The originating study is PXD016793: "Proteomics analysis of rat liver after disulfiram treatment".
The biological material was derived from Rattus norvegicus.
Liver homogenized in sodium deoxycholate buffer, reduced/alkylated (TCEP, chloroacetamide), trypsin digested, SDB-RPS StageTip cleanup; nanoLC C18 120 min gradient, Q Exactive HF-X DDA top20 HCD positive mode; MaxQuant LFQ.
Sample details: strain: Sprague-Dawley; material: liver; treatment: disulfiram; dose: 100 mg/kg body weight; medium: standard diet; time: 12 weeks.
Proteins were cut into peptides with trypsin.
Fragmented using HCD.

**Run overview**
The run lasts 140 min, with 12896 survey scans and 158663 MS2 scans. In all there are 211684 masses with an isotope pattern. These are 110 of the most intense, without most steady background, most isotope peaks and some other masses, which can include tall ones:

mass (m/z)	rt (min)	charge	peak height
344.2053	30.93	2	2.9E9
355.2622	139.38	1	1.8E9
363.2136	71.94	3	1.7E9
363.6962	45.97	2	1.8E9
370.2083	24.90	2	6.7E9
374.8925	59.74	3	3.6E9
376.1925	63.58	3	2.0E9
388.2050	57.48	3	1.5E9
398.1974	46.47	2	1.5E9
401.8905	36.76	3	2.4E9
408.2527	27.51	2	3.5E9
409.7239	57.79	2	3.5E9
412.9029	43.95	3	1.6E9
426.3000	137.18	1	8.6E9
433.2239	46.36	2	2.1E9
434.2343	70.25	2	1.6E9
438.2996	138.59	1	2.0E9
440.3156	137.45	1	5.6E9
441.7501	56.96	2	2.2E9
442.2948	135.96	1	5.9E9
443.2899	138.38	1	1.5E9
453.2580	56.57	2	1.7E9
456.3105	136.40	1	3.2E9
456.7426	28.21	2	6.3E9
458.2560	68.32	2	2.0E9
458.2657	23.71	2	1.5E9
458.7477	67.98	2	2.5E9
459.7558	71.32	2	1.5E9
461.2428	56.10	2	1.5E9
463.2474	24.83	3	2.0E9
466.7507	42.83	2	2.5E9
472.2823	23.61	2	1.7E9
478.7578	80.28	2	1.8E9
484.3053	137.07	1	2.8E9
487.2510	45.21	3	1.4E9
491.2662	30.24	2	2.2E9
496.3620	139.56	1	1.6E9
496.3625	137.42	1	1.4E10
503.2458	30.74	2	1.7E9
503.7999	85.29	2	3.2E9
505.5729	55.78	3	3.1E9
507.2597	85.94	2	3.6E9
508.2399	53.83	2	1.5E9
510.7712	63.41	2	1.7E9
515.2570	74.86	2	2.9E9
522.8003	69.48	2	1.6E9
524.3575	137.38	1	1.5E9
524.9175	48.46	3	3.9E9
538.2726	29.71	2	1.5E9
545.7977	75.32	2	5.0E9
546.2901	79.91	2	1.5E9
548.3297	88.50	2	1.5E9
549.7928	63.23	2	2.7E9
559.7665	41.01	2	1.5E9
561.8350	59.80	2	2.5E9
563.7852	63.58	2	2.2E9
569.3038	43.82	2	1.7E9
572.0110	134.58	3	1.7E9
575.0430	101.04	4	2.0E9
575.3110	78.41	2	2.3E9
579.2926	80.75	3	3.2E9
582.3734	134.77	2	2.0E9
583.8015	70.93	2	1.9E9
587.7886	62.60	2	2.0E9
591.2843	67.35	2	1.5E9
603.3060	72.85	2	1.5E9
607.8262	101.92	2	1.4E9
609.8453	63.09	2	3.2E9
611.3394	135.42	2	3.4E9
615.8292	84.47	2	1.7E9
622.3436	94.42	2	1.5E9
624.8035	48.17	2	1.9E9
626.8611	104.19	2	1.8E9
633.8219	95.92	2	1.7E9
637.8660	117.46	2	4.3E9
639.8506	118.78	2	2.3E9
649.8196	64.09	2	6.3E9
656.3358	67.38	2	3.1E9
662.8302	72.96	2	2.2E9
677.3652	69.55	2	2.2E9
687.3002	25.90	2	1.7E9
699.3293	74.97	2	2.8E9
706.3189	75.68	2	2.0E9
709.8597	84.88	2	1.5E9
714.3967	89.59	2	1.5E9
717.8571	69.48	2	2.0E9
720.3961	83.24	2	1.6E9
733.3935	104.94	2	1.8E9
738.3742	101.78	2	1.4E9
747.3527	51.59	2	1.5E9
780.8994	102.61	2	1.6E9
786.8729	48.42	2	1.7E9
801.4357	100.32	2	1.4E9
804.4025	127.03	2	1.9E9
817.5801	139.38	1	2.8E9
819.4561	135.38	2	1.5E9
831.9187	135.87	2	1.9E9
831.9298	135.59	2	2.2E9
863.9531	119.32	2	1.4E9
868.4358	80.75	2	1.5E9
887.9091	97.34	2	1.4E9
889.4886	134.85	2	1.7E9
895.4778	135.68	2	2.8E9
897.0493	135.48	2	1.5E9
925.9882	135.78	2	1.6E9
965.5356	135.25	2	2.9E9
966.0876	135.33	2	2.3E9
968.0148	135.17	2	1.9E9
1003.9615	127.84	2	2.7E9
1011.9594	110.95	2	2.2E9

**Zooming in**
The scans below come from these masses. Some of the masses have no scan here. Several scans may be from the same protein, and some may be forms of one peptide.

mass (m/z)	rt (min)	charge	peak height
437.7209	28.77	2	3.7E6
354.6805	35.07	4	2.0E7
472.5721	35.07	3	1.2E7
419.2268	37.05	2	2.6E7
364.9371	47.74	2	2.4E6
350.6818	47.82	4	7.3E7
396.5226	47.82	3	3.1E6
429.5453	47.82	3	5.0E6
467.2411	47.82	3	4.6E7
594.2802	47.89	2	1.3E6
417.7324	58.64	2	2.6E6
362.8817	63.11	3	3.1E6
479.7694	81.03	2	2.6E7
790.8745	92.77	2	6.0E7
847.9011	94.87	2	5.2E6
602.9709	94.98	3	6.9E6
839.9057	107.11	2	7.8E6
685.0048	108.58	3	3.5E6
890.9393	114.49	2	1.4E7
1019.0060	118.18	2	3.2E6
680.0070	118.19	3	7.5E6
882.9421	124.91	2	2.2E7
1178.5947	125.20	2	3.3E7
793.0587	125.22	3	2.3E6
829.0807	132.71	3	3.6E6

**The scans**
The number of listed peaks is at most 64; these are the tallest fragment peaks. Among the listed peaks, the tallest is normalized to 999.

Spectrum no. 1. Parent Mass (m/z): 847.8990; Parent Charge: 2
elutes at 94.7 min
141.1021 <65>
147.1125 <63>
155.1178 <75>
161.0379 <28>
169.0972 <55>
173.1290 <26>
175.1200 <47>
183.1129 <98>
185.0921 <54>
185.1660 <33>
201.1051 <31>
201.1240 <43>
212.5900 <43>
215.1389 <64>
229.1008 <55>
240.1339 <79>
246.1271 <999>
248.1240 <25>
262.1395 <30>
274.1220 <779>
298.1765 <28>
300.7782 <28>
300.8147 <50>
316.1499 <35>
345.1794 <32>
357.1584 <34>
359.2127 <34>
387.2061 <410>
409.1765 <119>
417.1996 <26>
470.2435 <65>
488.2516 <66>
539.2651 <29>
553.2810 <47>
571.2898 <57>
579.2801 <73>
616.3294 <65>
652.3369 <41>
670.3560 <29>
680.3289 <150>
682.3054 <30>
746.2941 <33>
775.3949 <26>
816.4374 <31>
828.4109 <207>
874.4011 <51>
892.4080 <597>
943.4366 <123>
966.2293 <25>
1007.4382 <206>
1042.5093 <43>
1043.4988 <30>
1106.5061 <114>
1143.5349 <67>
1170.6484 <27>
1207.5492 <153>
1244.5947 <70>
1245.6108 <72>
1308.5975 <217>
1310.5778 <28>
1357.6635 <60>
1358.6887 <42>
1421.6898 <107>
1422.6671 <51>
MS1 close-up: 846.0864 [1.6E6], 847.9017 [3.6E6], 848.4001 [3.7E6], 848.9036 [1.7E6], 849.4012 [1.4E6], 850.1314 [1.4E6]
Annotated peaks: 147.1125 -> y1; 262.1395 -> y2; 409.1765 -> y3; 579.2801 -> y5; 680.3289 -> y6; 892.4080 -> y8; 1007.4382 -> y9; 1106.5061 -> y10; 1207.5492 -> y11; 1308.5975 -> y12; 1421.6898 -> y13; 274.1220 -> b2; 387.2061 -> b3; 488.2516 -> b4; 345.1794 -> y3-CH4SO; 616.3294 -> y6-CH4SO; 828.4109 -> y8-CH4SO; 874.4011 -> y8-H2O; 943.4366 -> y9-CH4SO; 1042.5093 -> y10-CH4SO; 1244.5947 -> y12-CH4SO; 470.2435 -> b4-H2O; 571.2898 -> b5-H2O; 670.3560 -> b6-H2O; 246.1271 -> a2; 359.2127 -> a3; 173.1290 -> int TV-CO; 183.1129 -> int TV-H2O; 201.1240 -> int TV; 215.1389 -> int LT; 316.1499 -> int TVD; 417.1996 -> int TTVD
Best hit: C[Carbamidomethyl]LLTTVDPDTGIM[Oxidation]DK (very strong)
From: RCG20363, isoform CRA_a (Mtarc1, A6JGP5)

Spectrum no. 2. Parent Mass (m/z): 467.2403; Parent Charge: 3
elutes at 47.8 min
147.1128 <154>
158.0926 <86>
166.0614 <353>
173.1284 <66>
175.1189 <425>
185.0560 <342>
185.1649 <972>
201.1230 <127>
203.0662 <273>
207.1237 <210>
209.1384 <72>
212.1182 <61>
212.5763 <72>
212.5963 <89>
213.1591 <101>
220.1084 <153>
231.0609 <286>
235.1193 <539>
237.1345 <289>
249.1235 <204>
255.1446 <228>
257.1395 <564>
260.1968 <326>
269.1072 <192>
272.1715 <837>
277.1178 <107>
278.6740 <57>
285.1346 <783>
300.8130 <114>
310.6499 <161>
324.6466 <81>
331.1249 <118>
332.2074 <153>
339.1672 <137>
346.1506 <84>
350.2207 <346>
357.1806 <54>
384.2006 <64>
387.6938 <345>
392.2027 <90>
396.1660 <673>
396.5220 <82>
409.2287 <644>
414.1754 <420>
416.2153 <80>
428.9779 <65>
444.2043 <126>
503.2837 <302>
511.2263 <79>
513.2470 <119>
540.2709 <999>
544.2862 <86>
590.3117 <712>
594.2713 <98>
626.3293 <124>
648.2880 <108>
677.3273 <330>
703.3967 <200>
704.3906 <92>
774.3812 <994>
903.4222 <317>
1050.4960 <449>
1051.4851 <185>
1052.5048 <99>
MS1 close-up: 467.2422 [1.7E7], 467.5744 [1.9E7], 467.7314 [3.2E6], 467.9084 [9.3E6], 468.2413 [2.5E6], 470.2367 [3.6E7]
Annotated peaks: 175.1189 -> y1; 272.1715 -> y2; 409.2287 -> y3; 540.2709 -> y4; 677.3273 -> y5; 339.1672 -> y5²⁺; 774.3812 -> y6; 387.6938 -> y6²⁺; 903.4222 -> y7; 1050.4960 -> y8; 594.2713 -> y9²⁺; 396.5220 -> y9³⁺; 213.1591 -> b2; 350.2207 -> b3; 626.3293 -> b5; 158.0926 -> y1-NH3; 255.1446 -> y2-NH3; 392.2027 -> y3-NH3; 332.2074 -> b3-H2O; 185.1649 -> a2; 207.1237 -> int PH-CO; 209.1384 -> int VH-CO; 235.1193 -> int PH; 237.1345 -> int VH; 249.1235 -> int FE-CO; 257.1395 -> int HF-CO; 269.1072 -> int HM; 277.1178 -> int FE; 285.1346 -> int HF; 384.2006 -> int VHF; 396.1660 -> int HFE-H2O; 414.1754 -> int HFE; 511.2263 -> int HFEP; 513.2470 -> int VHFE
Best hit: LVHFEPHMHPR (very strong)
From: RCG20363, isoform CRA_a (Mtarc1, A6JGP5)

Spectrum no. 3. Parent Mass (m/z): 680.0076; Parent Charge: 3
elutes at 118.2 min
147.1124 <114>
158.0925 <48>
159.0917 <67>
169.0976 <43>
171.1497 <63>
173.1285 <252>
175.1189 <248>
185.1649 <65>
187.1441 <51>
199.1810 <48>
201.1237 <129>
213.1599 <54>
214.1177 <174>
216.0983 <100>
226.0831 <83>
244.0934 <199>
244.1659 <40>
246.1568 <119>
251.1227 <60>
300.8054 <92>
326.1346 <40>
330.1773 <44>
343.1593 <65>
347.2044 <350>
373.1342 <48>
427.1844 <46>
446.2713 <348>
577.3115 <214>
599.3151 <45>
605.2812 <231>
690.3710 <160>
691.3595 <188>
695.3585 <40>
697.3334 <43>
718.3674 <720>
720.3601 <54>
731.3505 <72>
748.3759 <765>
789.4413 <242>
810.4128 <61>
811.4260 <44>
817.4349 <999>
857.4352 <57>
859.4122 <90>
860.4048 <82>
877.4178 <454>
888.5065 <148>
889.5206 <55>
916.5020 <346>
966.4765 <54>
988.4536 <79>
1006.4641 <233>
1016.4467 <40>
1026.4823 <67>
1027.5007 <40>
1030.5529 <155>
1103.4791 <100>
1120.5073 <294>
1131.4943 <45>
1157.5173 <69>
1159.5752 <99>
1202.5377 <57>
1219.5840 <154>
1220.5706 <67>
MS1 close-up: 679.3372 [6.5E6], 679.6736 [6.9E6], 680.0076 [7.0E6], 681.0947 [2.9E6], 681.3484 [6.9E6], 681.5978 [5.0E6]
Annotated peaks: 175.1189 -> y1; 246.1568 -> y2; 347.2044 -> y3; 446.2713 -> y4; 577.3115 -> y5; 691.3595 -> y6; 748.3759 -> y7; 877.4178 -> y8; 1006.4641 -> y9; 1120.5073 -> y10; 1219.5840 -> y11; 605.2812 -> b4; 718.3674 -> b5; 817.4349 -> b6; 916.5020 -> b7; 1030.5529 -> b8; 1159.5752 -> b9; 158.0925 -> y1-NH3; 330.1773 -> y3-NH3; 731.3505 -> y7-NH3; 859.4122 -> y8-H2O; 860.4048 -> y8-NH3; 988.4536 -> y9-H2O; 1103.4791 -> y10-NH3; 1202.5377 -> y11-NH3; 690.3710 -> a5; 789.4413 -> a6; 888.5065 -> a7; 173.1285 -> int VT-CO; 185.1649 -> int LV-CO; 201.1237 -> int VT; 213.1599 -> int LV; 214.1177 -> int VN; 216.0983 -> int NE-CO; 226.0831 -> int NE-H2O; 244.0934 -> int NE; 343.1593 -> int VNE; 373.1342 -> int NEE; 159.0917 -> immonium W
Best hit: DRFWLVVNEEGNMVTAR at M+2 (very strong)
From: RCG20363, isoform CRA_a (Mtarc1, A6JGP5)

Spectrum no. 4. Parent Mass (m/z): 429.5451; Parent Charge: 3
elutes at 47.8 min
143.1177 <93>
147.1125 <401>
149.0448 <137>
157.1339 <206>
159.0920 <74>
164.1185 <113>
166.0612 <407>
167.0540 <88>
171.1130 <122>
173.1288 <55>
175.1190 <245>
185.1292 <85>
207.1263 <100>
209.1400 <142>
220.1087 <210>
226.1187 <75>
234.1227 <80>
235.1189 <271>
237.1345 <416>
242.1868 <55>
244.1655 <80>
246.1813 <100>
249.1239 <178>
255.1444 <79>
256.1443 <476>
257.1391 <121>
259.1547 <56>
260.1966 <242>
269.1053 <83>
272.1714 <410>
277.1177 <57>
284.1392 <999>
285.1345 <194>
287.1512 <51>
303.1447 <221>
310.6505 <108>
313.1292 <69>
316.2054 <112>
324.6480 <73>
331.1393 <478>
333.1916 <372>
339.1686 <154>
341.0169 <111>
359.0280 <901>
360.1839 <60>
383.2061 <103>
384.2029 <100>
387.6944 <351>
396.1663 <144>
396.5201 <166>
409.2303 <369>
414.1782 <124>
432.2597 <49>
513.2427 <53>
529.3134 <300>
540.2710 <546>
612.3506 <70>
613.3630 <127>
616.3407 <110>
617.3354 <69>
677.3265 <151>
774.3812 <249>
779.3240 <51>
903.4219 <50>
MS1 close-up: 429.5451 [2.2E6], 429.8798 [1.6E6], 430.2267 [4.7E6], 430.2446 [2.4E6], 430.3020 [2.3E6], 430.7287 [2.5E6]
Compared with scan 2, this peptide measures about 113.09 Da lighter. The two peak together, so the shorter may have broken off the longer in the ion source. Recurring here: scan 2's y3, y4, y5, y5²⁺, y6, y6²⁺, y7 and y9³⁺. Shifted by that mass: scan 2's b3 to 237.1345 (b2 here), b5 to 513.2427 (b4 here).
Annotated peaks: 175.1190 -> y1; 272.1714 -> y2; 409.2303 -> y3; 540.2710 -> y4; 677.3265 -> y5; 339.1686 -> y5²⁺; 774.3812 -> y6; 387.6944 -> y6²⁺; 903.4219 -> y7; 396.5201 -> y9³⁺; 237.1345 -> b2; 384.2029 -> b3; 513.2427 -> b4; 255.1444 -> y2-NH3; 209.1400 -> a2; 396.1663 -> int HFE-H2O; 414.1782 -> int HFE
Best hit: VHFEPHMHPR (very strong)
From: RCG20363, isoform CRA_a (Mtarc1, A6JGP5)

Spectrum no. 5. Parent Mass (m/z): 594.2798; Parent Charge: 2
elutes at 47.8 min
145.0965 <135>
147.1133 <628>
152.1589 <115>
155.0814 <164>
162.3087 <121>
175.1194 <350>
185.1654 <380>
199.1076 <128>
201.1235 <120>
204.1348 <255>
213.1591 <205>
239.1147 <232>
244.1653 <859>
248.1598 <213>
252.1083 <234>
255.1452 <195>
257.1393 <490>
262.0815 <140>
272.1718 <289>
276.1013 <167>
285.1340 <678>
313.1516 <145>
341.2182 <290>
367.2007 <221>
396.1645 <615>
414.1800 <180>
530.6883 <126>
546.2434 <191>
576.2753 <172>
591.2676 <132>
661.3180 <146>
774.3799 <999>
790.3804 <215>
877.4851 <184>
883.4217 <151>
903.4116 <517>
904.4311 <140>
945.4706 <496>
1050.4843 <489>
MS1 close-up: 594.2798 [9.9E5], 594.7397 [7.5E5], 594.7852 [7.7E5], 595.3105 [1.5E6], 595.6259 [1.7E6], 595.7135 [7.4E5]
Against scan 4, this peptide measures about 99.07 Da lighter. Recurring here: scan 4's y1, y2, y6 and y7. Shifted by that mass: scan 4's b3 to 285.1340 (b2 here), b4 to 414.1800 (b3 here).
Annotated peaks: 175.1194 -> y1; 272.1718 -> y2; 774.3799 -> y6; 903.4116 -> y7; 1050.4843 -> y8; 285.1340 -> b2; 414.1800 -> b3; 255.1452 -> y2-NH3; 396.1645 -> b3-H2O; 257.1393 -> a2
Best hit: HFEPHMHPR (very strong)
From: RCG20363, isoform CRA_a (Mtarc1, A6JGP5)

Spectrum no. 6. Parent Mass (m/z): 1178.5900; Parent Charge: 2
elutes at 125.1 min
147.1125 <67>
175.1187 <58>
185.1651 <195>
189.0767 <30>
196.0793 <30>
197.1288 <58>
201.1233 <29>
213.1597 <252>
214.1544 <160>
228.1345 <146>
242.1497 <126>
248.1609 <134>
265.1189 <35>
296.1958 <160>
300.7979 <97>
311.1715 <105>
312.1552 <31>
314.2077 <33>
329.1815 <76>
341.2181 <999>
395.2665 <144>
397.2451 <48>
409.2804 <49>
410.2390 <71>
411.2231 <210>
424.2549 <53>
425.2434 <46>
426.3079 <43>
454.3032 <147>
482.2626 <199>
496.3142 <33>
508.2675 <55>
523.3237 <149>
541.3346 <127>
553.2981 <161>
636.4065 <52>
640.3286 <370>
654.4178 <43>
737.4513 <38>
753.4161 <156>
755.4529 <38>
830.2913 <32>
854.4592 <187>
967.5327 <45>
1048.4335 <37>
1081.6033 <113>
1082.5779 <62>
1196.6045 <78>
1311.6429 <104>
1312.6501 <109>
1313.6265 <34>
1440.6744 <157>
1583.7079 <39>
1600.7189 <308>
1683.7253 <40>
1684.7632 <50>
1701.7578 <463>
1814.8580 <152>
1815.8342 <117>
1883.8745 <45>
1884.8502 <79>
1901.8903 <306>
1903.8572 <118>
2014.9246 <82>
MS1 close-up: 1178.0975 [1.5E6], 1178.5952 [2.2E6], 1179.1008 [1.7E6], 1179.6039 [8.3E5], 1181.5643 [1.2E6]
Annotated peaks: 147.1125 -> y1; 248.1609 -> y2; 411.2231 -> y3; 482.2626 -> y4; 553.2981 -> y5; 640.3286 -> y6; 753.4161 -> y7; 854.4592 -> y8; 967.5327 -> y9; 1081.6033 -> y10; 1196.6045 -> y11; 1311.6429 -> y12; 1440.6744 -> y13; 1600.7189 -> y14; 1701.7578 -> y15; 1814.8580 -> y16; 1901.8903 -> y17; 213.1597 -> b2; 341.2181 -> b3; 454.3032 -> b4; 541.3346 -> b5; 654.4178 -> b6; 1583.7079 -> y14-NH3; 1883.8745 -> y17-H2O; 1884.8502 -> y17-NH3; 523.3237 -> b5-H2O; 636.4065 -> b6-H2O; 737.4513 -> b7-H2O; 185.1651 -> a2; 426.3079 -> a4; 201.1233 -> int IS; 214.1544 -> int QI-CO; 228.1345 -> int VQ; 242.1497 -> int QI; 265.1189 -> int YT; 296.1958 -> int ISL-H2O; 311.1715 -> int QIS-H2O; 314.2077 -> int ISL; 329.1815 -> int QIS; 1312.6501 -> y12 iso1
Best hit: LVQISLTC[Carbamidomethyl]EDDNLTLSAAYTK at M+1 (very strong)
From: RCG20363, isoform CRA_a (Mtarc1, A6JGP5)

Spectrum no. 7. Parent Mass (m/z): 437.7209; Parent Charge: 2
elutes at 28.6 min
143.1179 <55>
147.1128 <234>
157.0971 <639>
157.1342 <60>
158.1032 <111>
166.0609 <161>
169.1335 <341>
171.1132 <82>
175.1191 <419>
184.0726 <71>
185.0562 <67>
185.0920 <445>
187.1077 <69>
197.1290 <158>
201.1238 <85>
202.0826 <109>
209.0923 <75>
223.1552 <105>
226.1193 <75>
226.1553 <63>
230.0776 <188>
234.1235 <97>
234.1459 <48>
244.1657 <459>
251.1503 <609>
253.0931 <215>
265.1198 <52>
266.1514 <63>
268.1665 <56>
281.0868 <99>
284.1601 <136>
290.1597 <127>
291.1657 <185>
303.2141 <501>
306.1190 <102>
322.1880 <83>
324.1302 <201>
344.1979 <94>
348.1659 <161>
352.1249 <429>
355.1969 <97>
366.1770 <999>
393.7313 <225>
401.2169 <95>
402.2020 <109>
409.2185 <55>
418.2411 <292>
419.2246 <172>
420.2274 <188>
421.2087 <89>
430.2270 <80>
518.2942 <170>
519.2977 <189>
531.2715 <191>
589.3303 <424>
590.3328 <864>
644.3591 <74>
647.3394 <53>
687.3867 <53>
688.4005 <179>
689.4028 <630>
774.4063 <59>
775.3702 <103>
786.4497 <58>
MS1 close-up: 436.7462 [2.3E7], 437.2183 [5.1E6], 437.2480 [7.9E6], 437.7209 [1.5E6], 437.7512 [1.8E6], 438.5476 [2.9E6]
Annotated peaks: 147.1128 -> y1; 244.1657 -> y2; 430.2270 -> y4; 531.2715 -> y5; 644.3591 -> y6; 230.0776 -> b2; 226.1553 -> y2-H2O; 355.1969 -> y3-H2O; 202.0826 -> a2
Best hit: NDITGEPK at M+1 (moderate)
From: NAD(P)H dehydrogenase [quinone] 1 (Nqo1, P05982), if the peptide is right

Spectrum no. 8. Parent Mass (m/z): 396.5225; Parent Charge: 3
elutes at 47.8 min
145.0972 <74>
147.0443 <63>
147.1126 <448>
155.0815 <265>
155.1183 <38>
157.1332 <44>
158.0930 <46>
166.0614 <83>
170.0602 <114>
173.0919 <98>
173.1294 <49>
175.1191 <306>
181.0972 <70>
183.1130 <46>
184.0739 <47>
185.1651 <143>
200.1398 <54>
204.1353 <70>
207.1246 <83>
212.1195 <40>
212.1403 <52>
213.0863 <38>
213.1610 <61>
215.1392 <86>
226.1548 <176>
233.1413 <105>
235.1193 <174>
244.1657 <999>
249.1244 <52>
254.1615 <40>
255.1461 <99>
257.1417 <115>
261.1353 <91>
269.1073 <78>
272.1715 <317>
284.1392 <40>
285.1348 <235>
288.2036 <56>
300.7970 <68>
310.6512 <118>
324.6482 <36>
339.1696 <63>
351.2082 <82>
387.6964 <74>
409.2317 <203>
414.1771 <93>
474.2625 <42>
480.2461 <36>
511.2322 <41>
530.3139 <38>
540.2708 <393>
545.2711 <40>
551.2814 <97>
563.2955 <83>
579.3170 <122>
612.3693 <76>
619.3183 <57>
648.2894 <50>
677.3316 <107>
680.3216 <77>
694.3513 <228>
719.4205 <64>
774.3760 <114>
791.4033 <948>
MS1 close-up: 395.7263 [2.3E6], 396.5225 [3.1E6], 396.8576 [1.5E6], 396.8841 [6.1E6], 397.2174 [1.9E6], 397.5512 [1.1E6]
The same neutral mass as scan 5, at another charge and at about the same time. Recurring here: scan 5's b2, b3, y1, y2 and y6.
Annotated peaks: 175.1191 -> y1; 272.1715 -> y2; 409.2317 -> y3; 540.2708 -> y4; 677.3316 -> y5; 339.1696 -> y5²⁺; 774.3760 -> y6; 387.6964 -> y6²⁺; 285.1348 -> b2; 414.1771 -> b3; 511.2322 -> b4; 648.2894 -> b5; 324.6482 -> b5²⁺; 158.0930 -> y1-NH3; 254.1615 -> y2-H2O; 255.1461 -> y2-NH3; 257.1417 -> a2
Best hit: HFEPHMHPR (very strong)
From: RCG20363, isoform CRA_a (Mtarc1, A6JGP5)

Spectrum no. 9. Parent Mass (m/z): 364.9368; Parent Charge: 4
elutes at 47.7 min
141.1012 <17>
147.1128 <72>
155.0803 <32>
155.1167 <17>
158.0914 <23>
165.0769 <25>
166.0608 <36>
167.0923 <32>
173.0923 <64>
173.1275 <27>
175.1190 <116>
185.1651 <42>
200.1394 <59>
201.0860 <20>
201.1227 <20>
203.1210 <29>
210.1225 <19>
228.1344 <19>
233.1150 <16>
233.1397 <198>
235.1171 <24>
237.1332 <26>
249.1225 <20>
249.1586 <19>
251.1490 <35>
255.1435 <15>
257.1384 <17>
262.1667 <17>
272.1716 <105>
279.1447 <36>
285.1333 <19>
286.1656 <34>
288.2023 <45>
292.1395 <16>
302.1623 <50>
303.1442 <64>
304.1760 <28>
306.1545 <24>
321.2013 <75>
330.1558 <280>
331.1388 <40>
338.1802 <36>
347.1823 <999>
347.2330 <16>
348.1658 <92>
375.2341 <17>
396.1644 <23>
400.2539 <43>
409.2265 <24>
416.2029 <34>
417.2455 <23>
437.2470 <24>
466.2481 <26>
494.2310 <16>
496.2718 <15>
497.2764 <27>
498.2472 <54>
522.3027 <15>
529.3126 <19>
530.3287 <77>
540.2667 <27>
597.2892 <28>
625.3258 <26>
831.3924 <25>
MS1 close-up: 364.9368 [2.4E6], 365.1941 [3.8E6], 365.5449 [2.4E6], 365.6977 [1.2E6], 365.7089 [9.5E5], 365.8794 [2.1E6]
Annotated peaks: 175.1190 -> y1; 272.1716 -> y2; 466.2481 -> y3; 597.2892 -> y4; 831.3924 -> y6; 416.2029 -> y6²⁺; 497.2764 -> b4; 158.0914 -> y1-NH3; 255.1435 -> y2-NH3; 185.1651 -> a2
Best hit: LVHFEPHMH[Carbamidomethyl]PR (very weak) / LVHFEPH[Carbamidomethyl]MHPR (very weak)
Localization is not certain.
From: RCG20363, isoform CRA_a (Mtarc1, A6JGP5), if the peptide is right

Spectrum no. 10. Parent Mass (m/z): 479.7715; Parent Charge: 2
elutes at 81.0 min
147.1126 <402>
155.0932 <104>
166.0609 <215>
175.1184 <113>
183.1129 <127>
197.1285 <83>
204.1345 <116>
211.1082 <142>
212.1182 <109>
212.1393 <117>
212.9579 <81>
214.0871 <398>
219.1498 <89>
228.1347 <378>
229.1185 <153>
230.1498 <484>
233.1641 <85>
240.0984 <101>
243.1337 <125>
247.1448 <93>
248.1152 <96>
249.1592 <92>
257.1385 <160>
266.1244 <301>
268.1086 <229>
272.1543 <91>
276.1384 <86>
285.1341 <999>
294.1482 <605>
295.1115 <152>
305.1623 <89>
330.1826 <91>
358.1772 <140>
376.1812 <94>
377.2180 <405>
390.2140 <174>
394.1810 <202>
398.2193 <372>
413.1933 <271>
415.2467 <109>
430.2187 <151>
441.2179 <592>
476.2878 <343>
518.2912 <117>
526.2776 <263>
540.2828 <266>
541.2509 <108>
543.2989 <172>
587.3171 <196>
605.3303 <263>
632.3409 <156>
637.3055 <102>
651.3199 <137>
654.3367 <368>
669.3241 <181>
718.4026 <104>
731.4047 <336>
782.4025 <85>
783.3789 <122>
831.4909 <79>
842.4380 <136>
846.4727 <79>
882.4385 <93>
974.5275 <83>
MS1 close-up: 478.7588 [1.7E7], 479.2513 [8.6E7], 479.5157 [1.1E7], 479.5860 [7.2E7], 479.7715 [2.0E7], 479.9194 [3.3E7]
Annotated peaks: 147.1126 -> y1; 390.2140 -> y3; 632.3409 -> y5; 731.4047 -> y6; 228.1347 -> b2; 842.4380 -> y7-NH3; 211.1082 -> b2-NH3
Best hit: VQVLEGWK (strong)
From: NAD(P)H dehydrogenase [quinone] 1 (Nqo1, P05982)
Further peaks fit a co-eluting peptide: IFHQQLEVFM[Oxidation]K, 3+, precursor 479.25. Ions: 294.1482 -> y2; 398.2193 -> b3; 441.2179 -> y3; 526.2776 -> b4; 540.2828 -> y4; 654.3367 -> b5; 669.3241 -> y5

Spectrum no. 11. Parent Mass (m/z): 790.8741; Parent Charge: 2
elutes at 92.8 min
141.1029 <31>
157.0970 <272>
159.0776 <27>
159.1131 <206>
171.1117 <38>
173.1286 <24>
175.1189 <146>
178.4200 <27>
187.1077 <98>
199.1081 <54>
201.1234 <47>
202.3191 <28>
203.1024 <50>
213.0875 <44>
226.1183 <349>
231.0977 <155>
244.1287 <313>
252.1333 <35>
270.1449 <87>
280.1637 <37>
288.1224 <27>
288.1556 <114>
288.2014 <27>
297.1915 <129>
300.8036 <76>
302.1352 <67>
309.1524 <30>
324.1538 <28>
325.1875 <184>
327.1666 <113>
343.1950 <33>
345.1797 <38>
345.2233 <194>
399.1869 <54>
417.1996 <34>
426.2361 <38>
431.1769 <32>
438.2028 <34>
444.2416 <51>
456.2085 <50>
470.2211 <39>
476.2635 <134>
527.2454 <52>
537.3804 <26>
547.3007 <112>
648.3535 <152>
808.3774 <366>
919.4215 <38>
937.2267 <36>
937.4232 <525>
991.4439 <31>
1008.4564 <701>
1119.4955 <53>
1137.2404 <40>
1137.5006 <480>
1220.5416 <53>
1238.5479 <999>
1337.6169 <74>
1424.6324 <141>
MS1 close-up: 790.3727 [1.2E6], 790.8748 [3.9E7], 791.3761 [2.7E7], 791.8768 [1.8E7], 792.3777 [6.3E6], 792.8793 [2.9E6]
Annotated peaks: 175.1189 -> y1; 288.2014 -> y2; 345.2233 -> y3; 476.2635 -> y4; 547.3007 -> y5; 648.3535 -> y6; 808.3774 -> y7; 937.4232 -> y8; 1008.4564 -> y9; 1137.5006 -> y10; 1238.5479 -> y11; 1337.6169 -> y12; 157.0970 -> b2; 244.1287 -> b3; 343.1950 -> b4; 444.2416 -> b5; 1119.4955 -> y10-H2O; 1220.5416 -> y11-H2O; 226.1183 -> b3-H2O; 325.1875 -> b4-H2O; 426.2361 -> b5-H2O; 159.1131 -> int VS-CO; 171.1117 -> int GL; 173.1286 -> int VT-CO; 187.1077 -> int VS; 201.1234 -> int VT; 203.1024 -> int TE-CO; 213.0875 -> int TE-H2O; 231.0977 -> int TE; 270.1449 -> int SVT-H2O; 288.1556 -> int SVT; 302.1352 -> int TEA; 417.1996 -> int SVTE; 431.1769 -> int TEAE
Best hit: GVSVTEAEC[Carbamidomethyl]TAMGLR (very strong)
From: RCG20363, isoform CRA_a (Mtarc1, A6JGP5)

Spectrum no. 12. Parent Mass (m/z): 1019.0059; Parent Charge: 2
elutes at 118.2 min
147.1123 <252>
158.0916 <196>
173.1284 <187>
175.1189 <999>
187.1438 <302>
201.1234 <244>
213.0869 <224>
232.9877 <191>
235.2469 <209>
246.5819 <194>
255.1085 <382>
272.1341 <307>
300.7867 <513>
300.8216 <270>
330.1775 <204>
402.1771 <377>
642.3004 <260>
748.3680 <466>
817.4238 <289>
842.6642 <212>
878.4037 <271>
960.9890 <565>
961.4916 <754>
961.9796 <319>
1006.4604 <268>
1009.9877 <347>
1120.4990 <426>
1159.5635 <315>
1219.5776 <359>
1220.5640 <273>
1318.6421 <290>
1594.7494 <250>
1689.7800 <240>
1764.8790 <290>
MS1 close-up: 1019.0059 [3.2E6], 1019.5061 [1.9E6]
Annotated peaks: 175.1189 -> y1; 748.3680 -> y7; 1006.4604 -> y9; 1120.4990 -> y10; 1219.5776 -> y11; 1318.6421 -> y12; 1764.8790 -> y15; 960.9890 -> y16²⁺; 272.1341 -> b2; 817.4238 -> b6; 1689.7800 -> b14; 158.0916 -> y1-NH3; 330.1775 -> y3-NH3; 255.1085 -> b2-NH3; 402.1771 -> b3-NH3; 1009.9877 -> prec-NH3²⁺; 173.1284 -> int VT-CO; 201.1234 -> int VT; 961.4916 -> y16²⁺ iso1
Best hit: DRFWLVVNEEGNMVTAR at M+1 (very strong)
From: RCG20363, isoform CRA_a (Mtarc1, A6JGP5)

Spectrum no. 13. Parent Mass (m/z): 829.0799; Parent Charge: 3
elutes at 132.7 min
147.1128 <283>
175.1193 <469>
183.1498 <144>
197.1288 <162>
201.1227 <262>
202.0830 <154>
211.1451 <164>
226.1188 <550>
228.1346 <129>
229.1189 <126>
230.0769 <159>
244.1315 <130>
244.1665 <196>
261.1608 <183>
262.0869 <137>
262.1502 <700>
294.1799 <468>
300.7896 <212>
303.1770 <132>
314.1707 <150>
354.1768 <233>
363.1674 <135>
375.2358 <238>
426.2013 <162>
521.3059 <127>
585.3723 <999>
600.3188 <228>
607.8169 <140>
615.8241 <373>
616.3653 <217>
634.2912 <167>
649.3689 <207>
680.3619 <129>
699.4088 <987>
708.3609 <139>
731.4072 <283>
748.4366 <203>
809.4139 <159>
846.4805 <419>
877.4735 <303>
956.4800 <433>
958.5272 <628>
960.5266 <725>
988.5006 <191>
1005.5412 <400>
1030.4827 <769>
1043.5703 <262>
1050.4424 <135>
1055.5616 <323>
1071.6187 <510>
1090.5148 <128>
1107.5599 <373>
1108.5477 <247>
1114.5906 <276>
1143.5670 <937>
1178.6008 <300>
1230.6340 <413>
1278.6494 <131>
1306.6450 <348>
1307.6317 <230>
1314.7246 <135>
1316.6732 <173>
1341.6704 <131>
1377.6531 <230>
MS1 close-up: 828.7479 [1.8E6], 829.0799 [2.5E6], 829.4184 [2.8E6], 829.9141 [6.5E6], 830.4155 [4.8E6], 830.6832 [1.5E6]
Annotated peaks: 175.1193 -> y1; 262.1502 -> y2; 375.2358 -> y3; 585.3723 -> y5; 699.4088 -> y6; 846.4805 -> y7; 960.5266 -> y8; 1107.5599 -> y9; 1178.6008 -> y10; 1341.6704 -> y11; 600.3188 -> b5; 1030.4827 -> b9; 1143.5670 -> b10; 1306.6450 -> b11; 1377.6531 -> b12; 1043.5703 -> y9-CH4SO; 183.1498 -> int PL-CO; 201.1227 -> int IS; 211.1451 -> int PL; 229.1189 -> int EV; 262.0869 -> int M[Oxidation]N
Best hit: KGWEVVESDLYAM[Oxidation]NFNPLISR at M+1 (very strong)
From: NAD(P)H dehydrogenase [quinone] 1 (Nqo1, P05982)

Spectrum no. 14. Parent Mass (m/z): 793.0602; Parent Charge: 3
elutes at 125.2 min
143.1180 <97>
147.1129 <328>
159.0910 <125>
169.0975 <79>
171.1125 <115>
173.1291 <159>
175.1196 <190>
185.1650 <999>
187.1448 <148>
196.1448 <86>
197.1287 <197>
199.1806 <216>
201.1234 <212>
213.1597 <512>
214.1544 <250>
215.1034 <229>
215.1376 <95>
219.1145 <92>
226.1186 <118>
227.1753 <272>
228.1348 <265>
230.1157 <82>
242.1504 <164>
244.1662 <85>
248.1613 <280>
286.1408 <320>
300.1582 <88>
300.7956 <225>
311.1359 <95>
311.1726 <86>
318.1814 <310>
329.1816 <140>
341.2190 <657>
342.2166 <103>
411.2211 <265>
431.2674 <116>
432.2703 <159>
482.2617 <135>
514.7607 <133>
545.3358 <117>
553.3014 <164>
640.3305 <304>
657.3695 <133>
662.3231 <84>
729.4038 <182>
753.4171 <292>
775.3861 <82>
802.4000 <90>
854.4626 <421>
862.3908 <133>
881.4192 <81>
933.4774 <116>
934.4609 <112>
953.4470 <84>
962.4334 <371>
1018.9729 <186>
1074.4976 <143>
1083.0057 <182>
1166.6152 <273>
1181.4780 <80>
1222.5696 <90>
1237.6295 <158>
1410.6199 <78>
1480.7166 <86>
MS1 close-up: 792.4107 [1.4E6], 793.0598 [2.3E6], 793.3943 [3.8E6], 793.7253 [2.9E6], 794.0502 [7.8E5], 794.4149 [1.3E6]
Annotated peaks: 147.1129 -> y1; 248.1613 -> y2; 411.2211 -> y3; 482.2617 -> y4; 553.3014 -> y5; 640.3305 -> y6; 753.4171 -> y7; 854.4626 -> y8; 962.4334 -> y17²⁺; 1018.9729 -> y18²⁺; 1083.0057 -> y19²⁺; 213.1597 -> b2; 341.2190 -> b3; 1410.6199 -> b12; 1074.4976 -> y19-NH3²⁺; 185.1650 -> a2; 173.1291 -> int IS-CO; 187.1448 -> int LT-CO; 197.1287 -> int LT-H2O; 201.1234 -> int IS; 214.1544 -> int QI-CO; 215.1376 -> int LT; 228.1348 -> int VQ; 230.1157 -> int SAA; 242.1504 -> int QI; 311.1726 -> int QIS-H2O; 329.1816 -> int QIS
Best hit: LVQISLTC[Carbamidomethyl]EDDNLTLSAAYTK with a sodium ion in place of a proton (+21.982 Da); the site is not settled (strong)
From: RCG20363, isoform CRA_a (Mtarc1, A6JGP5)

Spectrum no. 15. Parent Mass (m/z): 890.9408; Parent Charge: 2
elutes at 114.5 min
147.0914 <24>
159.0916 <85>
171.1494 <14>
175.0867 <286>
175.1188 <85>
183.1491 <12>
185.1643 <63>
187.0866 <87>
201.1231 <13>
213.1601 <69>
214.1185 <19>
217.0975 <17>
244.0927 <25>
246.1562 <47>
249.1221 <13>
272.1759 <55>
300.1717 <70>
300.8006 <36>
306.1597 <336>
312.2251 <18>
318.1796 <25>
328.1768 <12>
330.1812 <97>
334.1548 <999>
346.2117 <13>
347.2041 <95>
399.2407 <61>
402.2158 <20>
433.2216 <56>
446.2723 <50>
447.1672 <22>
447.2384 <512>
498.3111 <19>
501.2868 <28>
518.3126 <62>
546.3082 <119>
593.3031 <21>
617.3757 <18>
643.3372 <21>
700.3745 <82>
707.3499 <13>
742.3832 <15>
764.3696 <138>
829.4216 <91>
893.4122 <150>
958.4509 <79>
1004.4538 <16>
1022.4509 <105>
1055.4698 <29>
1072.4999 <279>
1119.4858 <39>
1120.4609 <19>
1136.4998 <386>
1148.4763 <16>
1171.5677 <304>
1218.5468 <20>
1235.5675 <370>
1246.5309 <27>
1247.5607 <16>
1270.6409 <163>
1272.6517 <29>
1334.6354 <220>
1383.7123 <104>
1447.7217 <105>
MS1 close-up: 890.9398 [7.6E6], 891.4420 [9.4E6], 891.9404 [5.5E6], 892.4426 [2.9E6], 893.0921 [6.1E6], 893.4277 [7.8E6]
Annotated peaks: 175.1188 -> y1; 246.1562 -> y2; 347.2041 -> y3; 446.2723 -> y4; 593.3031 -> y5; 707.3499 -> y6; 764.3696 -> y7; 893.4122 -> y8; 1022.4509 -> y9; 1136.4998 -> y10; 1235.5675 -> y11; 1334.6354 -> y12; 1447.7217 -> y13; 334.1548 -> b2; 447.2384 -> b3; 546.3082 -> b4; 700.3745 -> y7-CH4SO; 1004.4538 -> y9-H2O; 1072.4999 -> y10-CH4SO; 1171.5677 -> y11-CH4SO; 1218.5468 -> y11-NH3; 1270.6409 -> y12-CH4SO; 1383.7123 -> y13-CH4SO; 306.1597 -> a2; 518.3126 -> a4; 185.1643 -> int LV-CO; 201.1231 -> int VT; 213.1601 -> int LV; 214.1185 -> int VN; 244.0927 -> int NE; 272.1759 -> int WL-CO; 300.1717 -> int WL; 312.2251 -> int LVV; 399.2407 -> int WLV; 159.0916 -> immonium W
Best hit: FWLVVNEEGNM[Oxidation]VTAR (very strong)
From: RCG20363, isoform CRA_a (Mtarc1, A6JGP5)

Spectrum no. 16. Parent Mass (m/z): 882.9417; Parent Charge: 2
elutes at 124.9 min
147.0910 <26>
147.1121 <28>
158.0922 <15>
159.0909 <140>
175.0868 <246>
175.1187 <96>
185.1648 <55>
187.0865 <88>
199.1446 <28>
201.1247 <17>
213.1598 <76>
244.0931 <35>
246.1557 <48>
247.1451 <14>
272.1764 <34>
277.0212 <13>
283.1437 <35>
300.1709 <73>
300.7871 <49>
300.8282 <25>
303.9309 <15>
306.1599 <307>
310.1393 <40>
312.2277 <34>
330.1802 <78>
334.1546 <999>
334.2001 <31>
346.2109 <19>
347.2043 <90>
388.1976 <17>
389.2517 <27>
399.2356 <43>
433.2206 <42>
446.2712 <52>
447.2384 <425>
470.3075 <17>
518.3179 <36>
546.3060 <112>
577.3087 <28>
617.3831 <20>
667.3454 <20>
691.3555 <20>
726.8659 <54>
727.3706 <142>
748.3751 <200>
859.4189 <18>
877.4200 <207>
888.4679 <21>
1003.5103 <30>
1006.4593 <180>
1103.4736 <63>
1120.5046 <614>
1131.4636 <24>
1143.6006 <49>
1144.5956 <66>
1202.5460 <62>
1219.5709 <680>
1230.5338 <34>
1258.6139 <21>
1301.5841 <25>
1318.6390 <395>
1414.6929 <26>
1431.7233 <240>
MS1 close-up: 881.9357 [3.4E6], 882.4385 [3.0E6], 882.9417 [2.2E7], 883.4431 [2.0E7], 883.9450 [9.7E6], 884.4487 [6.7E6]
Relative to scan 15, the neutral mass is about 16.00 Da lighter. The peaks in common include scan 15's b2, b3, b4, y1, y2, y3 and y4. Moved by the same mass: scan 15's y5 to 577.3087, y6 to 691.3555, y7 to 748.3751, y8 to 877.4200, y9 to 1006.4593.
Annotated peaks: 175.1187 -> y1; 246.1557 -> y2; 347.2043 -> y3; 446.2712 -> y4; 577.3087 -> y5; 691.3555 -> y6; 748.3751 -> y7; 877.4200 -> y8; 1006.4593 -> y9; 1120.5046 -> y10; 1219.5709 -> y11; 1318.6390 -> y12; 1431.7233 -> y13; 334.1546 -> b2; 447.2384 -> b3; 546.3060 -> b4; 888.4679 -> b7; 158.0922 -> y1-NH3; 330.1802 -> y3-NH3; 1103.4736 -> y10-NH3; 1202.5460 -> y11-NH3; 1414.6929 -> y13-NH3; 306.1599 -> a2; 185.1648 -> int LV-CO; 199.1446 -> int VV; 201.1247 -> int VT; 213.1598 -> int LV; 244.0931 -> int NE; 272.1764 -> int WL-CO; 300.1709 -> int WL; 312.2277 -> int LVV; 399.2356 -> int WLV; 159.0909 -> immonium W
Best hit: FWLVVNEEGNMVTAR (very strong)
From: RCG20363, isoform CRA_a (Mtarc1, A6JGP5)

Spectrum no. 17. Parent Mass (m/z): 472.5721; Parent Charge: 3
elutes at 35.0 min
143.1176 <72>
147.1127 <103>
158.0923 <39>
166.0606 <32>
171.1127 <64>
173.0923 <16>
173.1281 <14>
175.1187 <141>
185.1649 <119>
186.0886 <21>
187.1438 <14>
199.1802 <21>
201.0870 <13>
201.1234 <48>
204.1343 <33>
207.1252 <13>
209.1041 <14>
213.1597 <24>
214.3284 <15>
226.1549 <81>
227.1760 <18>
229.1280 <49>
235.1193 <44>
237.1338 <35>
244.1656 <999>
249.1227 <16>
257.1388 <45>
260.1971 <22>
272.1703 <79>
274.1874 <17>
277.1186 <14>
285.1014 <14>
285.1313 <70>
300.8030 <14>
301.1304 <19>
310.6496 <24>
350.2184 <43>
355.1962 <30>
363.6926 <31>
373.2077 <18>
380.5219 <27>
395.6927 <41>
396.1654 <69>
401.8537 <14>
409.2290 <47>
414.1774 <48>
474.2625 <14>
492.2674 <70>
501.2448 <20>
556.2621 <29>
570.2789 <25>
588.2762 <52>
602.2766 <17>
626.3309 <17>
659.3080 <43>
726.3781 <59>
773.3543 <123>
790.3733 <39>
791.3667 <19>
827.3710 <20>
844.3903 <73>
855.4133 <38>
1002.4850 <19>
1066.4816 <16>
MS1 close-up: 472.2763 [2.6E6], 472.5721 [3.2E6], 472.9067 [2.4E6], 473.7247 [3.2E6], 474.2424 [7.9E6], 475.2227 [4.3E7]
Compared with scan 2, this peptide measures about 16.00 Da heavier. The peaks in common include that scan's b2, b3, b5, y1, y2 and y3. Shifted by that mass, divided by the ion's charge: that scan's y4 to 556.2621, y6 to 790.3733, y6²⁺ to 395.6927, y8 to 1066.4816, y9²⁺ to 602.2766.
Annotated peaks: 175.1187 -> y1; 272.1703 -> y2; 409.2290 -> y3; 556.2621 -> y4; 790.3733 -> y6; 395.6927 -> y6²⁺; 1066.4816 -> y8; 602.2766 -> y9²⁺; 401.8537 -> y9³⁺; 213.1597 -> b2; 350.2184 -> b3; 626.3309 -> b5; 158.0923 -> y1-NH3; 492.2674 -> y4-CH4SO; 726.3781 -> y6-CH4SO; 773.3543 -> y6-NH3; 363.6926 -> y6-CH4SO²⁺; 1002.4850 -> y8-CH4SO; 570.2789 -> y9-CH4SO²⁺; 185.1649 -> a2; 396.1654 -> int HFE-H2O; 414.1774 -> int HFE
Best hit: LVHFEPHM[Oxidation]HPR (very strong)
From: RCG20363, isoform CRA_a (Mtarc1, A6JGP5)

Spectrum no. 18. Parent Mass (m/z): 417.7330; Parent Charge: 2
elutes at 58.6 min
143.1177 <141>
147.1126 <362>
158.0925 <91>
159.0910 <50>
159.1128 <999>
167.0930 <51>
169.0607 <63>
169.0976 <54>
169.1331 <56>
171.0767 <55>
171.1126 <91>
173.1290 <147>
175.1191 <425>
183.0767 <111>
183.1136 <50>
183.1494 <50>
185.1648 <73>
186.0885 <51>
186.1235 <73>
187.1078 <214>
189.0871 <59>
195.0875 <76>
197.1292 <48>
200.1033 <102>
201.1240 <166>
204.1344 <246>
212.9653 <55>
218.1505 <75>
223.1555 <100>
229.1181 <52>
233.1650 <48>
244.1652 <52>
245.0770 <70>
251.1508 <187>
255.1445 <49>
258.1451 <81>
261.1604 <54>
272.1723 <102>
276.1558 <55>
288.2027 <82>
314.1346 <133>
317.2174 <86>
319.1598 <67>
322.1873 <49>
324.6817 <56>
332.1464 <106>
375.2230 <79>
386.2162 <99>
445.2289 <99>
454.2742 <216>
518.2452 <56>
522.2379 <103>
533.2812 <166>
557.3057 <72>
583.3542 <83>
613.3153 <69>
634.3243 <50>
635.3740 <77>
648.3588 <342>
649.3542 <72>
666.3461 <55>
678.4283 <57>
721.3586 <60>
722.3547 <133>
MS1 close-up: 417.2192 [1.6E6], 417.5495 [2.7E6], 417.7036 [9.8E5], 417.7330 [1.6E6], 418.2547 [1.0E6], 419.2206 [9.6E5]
Annotated peaks: 147.1126 -> y1; 204.1344 -> y2; 317.2174 -> y3; 454.2742 -> y4; 648.3588 -> y6; 324.6817 -> y6²⁺; 187.1078 -> b2; 518.2452 -> b5; 186.1235 -> y2-H2O; 169.0976 -> b2-H2O; 613.3153 -> b6-H2O; 159.1128 -> a2; 332.1464 -> int GHH; 445.2289 -> int GHHL
Best hit: SVGHHLGK (strong)
From: NAD(P)H dehydrogenase [quinone] 1 (Nqo1, P05982)

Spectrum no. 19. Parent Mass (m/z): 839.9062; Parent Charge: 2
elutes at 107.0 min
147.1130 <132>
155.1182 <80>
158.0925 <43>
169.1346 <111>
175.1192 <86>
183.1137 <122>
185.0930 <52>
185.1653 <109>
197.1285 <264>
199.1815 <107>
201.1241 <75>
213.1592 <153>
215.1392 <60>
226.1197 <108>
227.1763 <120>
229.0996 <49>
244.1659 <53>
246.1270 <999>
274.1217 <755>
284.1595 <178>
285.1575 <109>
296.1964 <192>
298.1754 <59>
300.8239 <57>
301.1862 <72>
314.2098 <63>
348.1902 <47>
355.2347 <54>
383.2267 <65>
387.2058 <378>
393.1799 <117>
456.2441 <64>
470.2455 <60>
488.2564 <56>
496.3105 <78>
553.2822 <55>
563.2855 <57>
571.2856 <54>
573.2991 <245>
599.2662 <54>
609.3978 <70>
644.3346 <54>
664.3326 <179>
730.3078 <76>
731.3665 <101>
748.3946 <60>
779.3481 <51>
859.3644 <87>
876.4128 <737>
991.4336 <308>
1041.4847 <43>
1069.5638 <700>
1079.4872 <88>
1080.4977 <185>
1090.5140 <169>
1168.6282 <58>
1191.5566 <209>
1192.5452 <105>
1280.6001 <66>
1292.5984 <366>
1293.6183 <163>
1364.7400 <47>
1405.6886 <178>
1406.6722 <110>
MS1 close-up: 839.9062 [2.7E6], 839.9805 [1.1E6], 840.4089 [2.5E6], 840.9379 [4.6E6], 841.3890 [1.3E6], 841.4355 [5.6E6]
Against scan 1, the neutral mass is about 15.99 Da lighter. The peaks in common include that scan's b2, b3, b4 and y1. Moved by the same mass: that scan's y5 to 563.2855, y6 to 664.3326, y8 to 876.4128, y9 to 991.4336, y10 to 1090.5140.
Annotated peaks: 147.1130 -> y1; 393.1799 -> y3; 563.2855 -> y5; 664.3326 -> y6; 876.4128 -> y8; 991.4336 -> y9; 1090.5140 -> y10; 1191.5566 -> y11; 1292.5984 -> y12; 1405.6886 -> y13; 274.1217 -> b2; 387.2058 -> b3; 488.2564 -> b4; 470.2455 -> b4-H2O; 571.2856 -> b5-H2O; 246.1270 -> a2; 183.1137 -> int TV-H2O; 197.1285 -> int LT-H2O; 201.1241 -> int TV; 215.1392 -> int LT
Best hit: C[Carbamidomethyl]LLTTVDPDTGIMDK (very strong)
From: RCG20363, isoform CRA_a (Mtarc1, A6JGP5)
Further peaks fit a co-eluting peptide: LLSPVVPQISAPQSNK, 2+, precursor 839.48. Ions: 227.1763 -> b2; 314.2098 -> b3; 348.1902 -> y3; 573.2991 -> y5; 609.3978 -> b6; 644.3346 -> y6; 731.3665 -> y7; 1069.5638 -> y10; 1168.6282 -> y11

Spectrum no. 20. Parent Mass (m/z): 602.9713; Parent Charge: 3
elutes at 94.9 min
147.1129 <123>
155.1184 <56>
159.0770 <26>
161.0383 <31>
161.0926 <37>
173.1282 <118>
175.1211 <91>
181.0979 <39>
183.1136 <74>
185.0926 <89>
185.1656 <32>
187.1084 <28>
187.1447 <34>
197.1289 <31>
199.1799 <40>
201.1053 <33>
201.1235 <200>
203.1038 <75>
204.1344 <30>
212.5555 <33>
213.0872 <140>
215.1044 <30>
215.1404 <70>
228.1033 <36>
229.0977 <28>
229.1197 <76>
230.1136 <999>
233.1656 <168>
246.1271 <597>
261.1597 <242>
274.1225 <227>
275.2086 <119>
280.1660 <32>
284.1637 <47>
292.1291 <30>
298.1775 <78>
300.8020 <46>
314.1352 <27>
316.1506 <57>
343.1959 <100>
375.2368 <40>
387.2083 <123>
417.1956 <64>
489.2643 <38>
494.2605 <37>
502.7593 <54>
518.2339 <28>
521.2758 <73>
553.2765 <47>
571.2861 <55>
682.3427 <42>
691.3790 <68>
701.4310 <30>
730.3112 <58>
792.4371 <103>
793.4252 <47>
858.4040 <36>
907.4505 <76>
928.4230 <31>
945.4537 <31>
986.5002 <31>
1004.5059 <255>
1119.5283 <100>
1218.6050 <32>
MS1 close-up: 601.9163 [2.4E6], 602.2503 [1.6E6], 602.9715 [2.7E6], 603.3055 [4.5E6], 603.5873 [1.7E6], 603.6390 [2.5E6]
Relative to scan 19, this peptide measures about 128.09 Da heavier. The peaks in common include that scan's b2, b3 and y1. Shifted by that mass: that scan's y3 to 521.2758 (y4 here), y5 to 691.3790 (y6 here), y6 to 792.4371 (y7 here), y8 to 1004.5059 (y9 here), y9 to 1119.5283 (y10 here).
Annotated peaks: 147.1129 -> y1; 275.2086 -> y2; 521.2758 -> y4; 691.3790 -> y6; 792.4371 -> y7; 907.4505 -> y8; 1004.5059 -> y9; 502.7593 -> y9²⁺; 1119.5283 -> y10; 1218.6050 -> y11; 274.1225 -> b2; 387.2083 -> b3; 187.1084 -> y3-NH3²⁺; 986.5002 -> y9-H2O; 571.2861 -> b5-H2O; 246.1271 -> a2; 314.1352 -> int PDT; 316.1506 -> int TVD; 417.1956 -> int TTVD
Best hit: C[Carbamidomethyl]LLTTVDPDTGIMDKK (very strong)
From: RCG20363, isoform CRA_a (Mtarc1, A6JGP5)

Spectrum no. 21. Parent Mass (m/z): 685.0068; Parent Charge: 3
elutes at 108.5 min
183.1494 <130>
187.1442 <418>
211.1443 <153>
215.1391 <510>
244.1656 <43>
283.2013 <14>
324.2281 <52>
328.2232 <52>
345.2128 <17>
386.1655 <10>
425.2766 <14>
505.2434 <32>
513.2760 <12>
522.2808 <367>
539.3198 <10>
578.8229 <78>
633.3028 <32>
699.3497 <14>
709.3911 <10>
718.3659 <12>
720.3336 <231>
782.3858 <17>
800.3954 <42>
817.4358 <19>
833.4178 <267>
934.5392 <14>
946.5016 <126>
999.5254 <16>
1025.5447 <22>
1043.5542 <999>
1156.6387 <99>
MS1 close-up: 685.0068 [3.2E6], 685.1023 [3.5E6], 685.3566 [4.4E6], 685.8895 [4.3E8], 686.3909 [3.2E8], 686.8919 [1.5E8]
Annotated peaks: 718.3659 -> b5; 817.4358 -> b6; 800.3954 -> b6-NH3
Best hit: DRFWLVVNEEGNM[Oxidation]VTAR at M+1 (weak)
From: RCG20363, isoform CRA_a (Mtarc1, A6JGP5), if the peptide is right

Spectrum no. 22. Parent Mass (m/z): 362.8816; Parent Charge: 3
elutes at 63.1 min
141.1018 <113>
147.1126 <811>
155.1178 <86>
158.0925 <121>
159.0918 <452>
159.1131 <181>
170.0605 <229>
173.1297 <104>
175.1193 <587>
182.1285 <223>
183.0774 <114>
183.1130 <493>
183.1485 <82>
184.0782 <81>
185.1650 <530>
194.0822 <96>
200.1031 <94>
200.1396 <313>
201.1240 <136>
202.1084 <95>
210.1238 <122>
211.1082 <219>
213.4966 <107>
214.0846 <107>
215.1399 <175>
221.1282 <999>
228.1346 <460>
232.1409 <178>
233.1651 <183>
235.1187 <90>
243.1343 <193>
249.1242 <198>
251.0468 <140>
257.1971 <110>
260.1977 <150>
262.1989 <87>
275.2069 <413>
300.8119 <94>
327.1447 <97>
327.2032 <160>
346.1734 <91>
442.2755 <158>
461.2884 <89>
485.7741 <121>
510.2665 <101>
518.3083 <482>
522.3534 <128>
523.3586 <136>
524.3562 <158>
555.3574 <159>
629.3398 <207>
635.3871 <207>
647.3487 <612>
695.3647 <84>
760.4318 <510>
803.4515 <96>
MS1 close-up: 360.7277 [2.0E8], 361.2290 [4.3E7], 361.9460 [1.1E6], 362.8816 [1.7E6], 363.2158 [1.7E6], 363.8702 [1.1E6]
Against scan 10, this peptide measures about 128.09 Da heavier. The peaks in common include that scan's b2 and y1. Moved by the same mass: scan 10's y3 to 518.3083 (y4 here), y5 to 760.4318 (y6 here).
Annotated peaks: 147.1126 -> y1; 275.2069 -> y2; 461.2884 -> y3; 518.3083 -> y4; 647.3487 -> y5; 760.4318 -> y6; 228.1346 -> b2; 327.2032 -> b3; 257.1971 -> y2-H2O; 629.3398 -> y5-H2O; 485.7741 -> y8-NH3²⁺; 210.1238 -> b2-H2O; 211.1082 -> b2-NH3; 200.1396 -> a2; 159.0918 -> immonium W
Best hit: VQVLEGWKK (very strong)
From: NAD(P)H dehydrogenase [quinone] 1 (Nqo1, P05982)

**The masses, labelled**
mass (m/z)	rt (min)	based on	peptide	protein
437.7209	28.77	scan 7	NDITGEPK at M+1 (uncertain)	Nqo1, if the peptide is right
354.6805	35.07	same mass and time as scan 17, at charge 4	LVHFEPHM[Oxidation]HPR	Mtarc1
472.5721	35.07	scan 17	LVHFEPHM[Oxidation]HPR	Mtarc1
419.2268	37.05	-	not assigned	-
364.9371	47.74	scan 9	LVHFEPHMH[Carbamidomethyl]PR (only a guess)	Mtarc1, if the peptide is right
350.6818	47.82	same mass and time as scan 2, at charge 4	LVHFEPHMHPR	Mtarc1
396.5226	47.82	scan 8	HFEPHMHPR	Mtarc1
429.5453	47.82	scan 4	VHFEPHMHPR	Mtarc1
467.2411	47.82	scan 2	LVHFEPHMHPR	Mtarc1
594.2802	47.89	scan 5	HFEPHMHPR	Mtarc1
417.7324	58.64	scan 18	SVGHHLGK	Nqo1
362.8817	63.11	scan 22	VQVLEGWKK	Nqo1
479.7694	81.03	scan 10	VQVLEGWK	Nqo1
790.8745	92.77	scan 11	GVSVTEAEC[Carbamidomethyl]TAMGLR	Mtarc1
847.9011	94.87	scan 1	C[Carbamidomethyl]LLTTVDPDTGIM[Oxidation]DK	Mtarc1
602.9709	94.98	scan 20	C[Carbamidomethyl]LLTTVDPDTGIMDKK	Mtarc1
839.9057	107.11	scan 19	C[Carbamidomethyl]LLTTVDPDTGIMDK	Mtarc1
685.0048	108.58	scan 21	DRFWLVVNEEGNM[Oxidation]VTAR at M+1 (only a guess)	Mtarc1, if the peptide is right
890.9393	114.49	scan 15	FWLVVNEEGNM[Oxidation]VTAR	Mtarc1
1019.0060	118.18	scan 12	DRFWLVVNEEGNMVTAR at M+1	Mtarc1
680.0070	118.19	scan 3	DRFWLVVNEEGNMVTAR at M+2	Mtarc1
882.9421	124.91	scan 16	FWLVVNEEGNMVTAR	Mtarc1
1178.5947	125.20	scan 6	LVQISLTC[Carbamidomethyl]EDDNLTLSAAYTK at M+1	Mtarc1
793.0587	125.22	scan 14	LVQISLTC[Carbamidomethyl]EDDNLTLSAAYTK plus a sodium ion in place of a proton (+21.982 Da), site not determined	Mtarc1
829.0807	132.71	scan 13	KGWEVVESDLYAM[Oxidation]NFNPLISR at M+1	Nqo1

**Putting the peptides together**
- Scans 1, 2, 3, 4, 5, 6, 8, 11, 12, 14, 15, 16, 17, 19 and 20: 9 peptides of RCG20363, isoform CRA_a (Mtarc1, A6JGP5). These scans cover residues 74-88, 94-110, 115-135, 183-193 and 276-291 of its 339 residues. Scans 9 and 21 may belong here too.
- Scans 10, 13, 18 and 22: 4 peptides of NAD(P)H dehydrogenase [quinone] 1 (Nqo1, P05982). These scans cover residues 33-53, 202-210 and 255-262 of its 274 residues. Scan 7 may belong here too.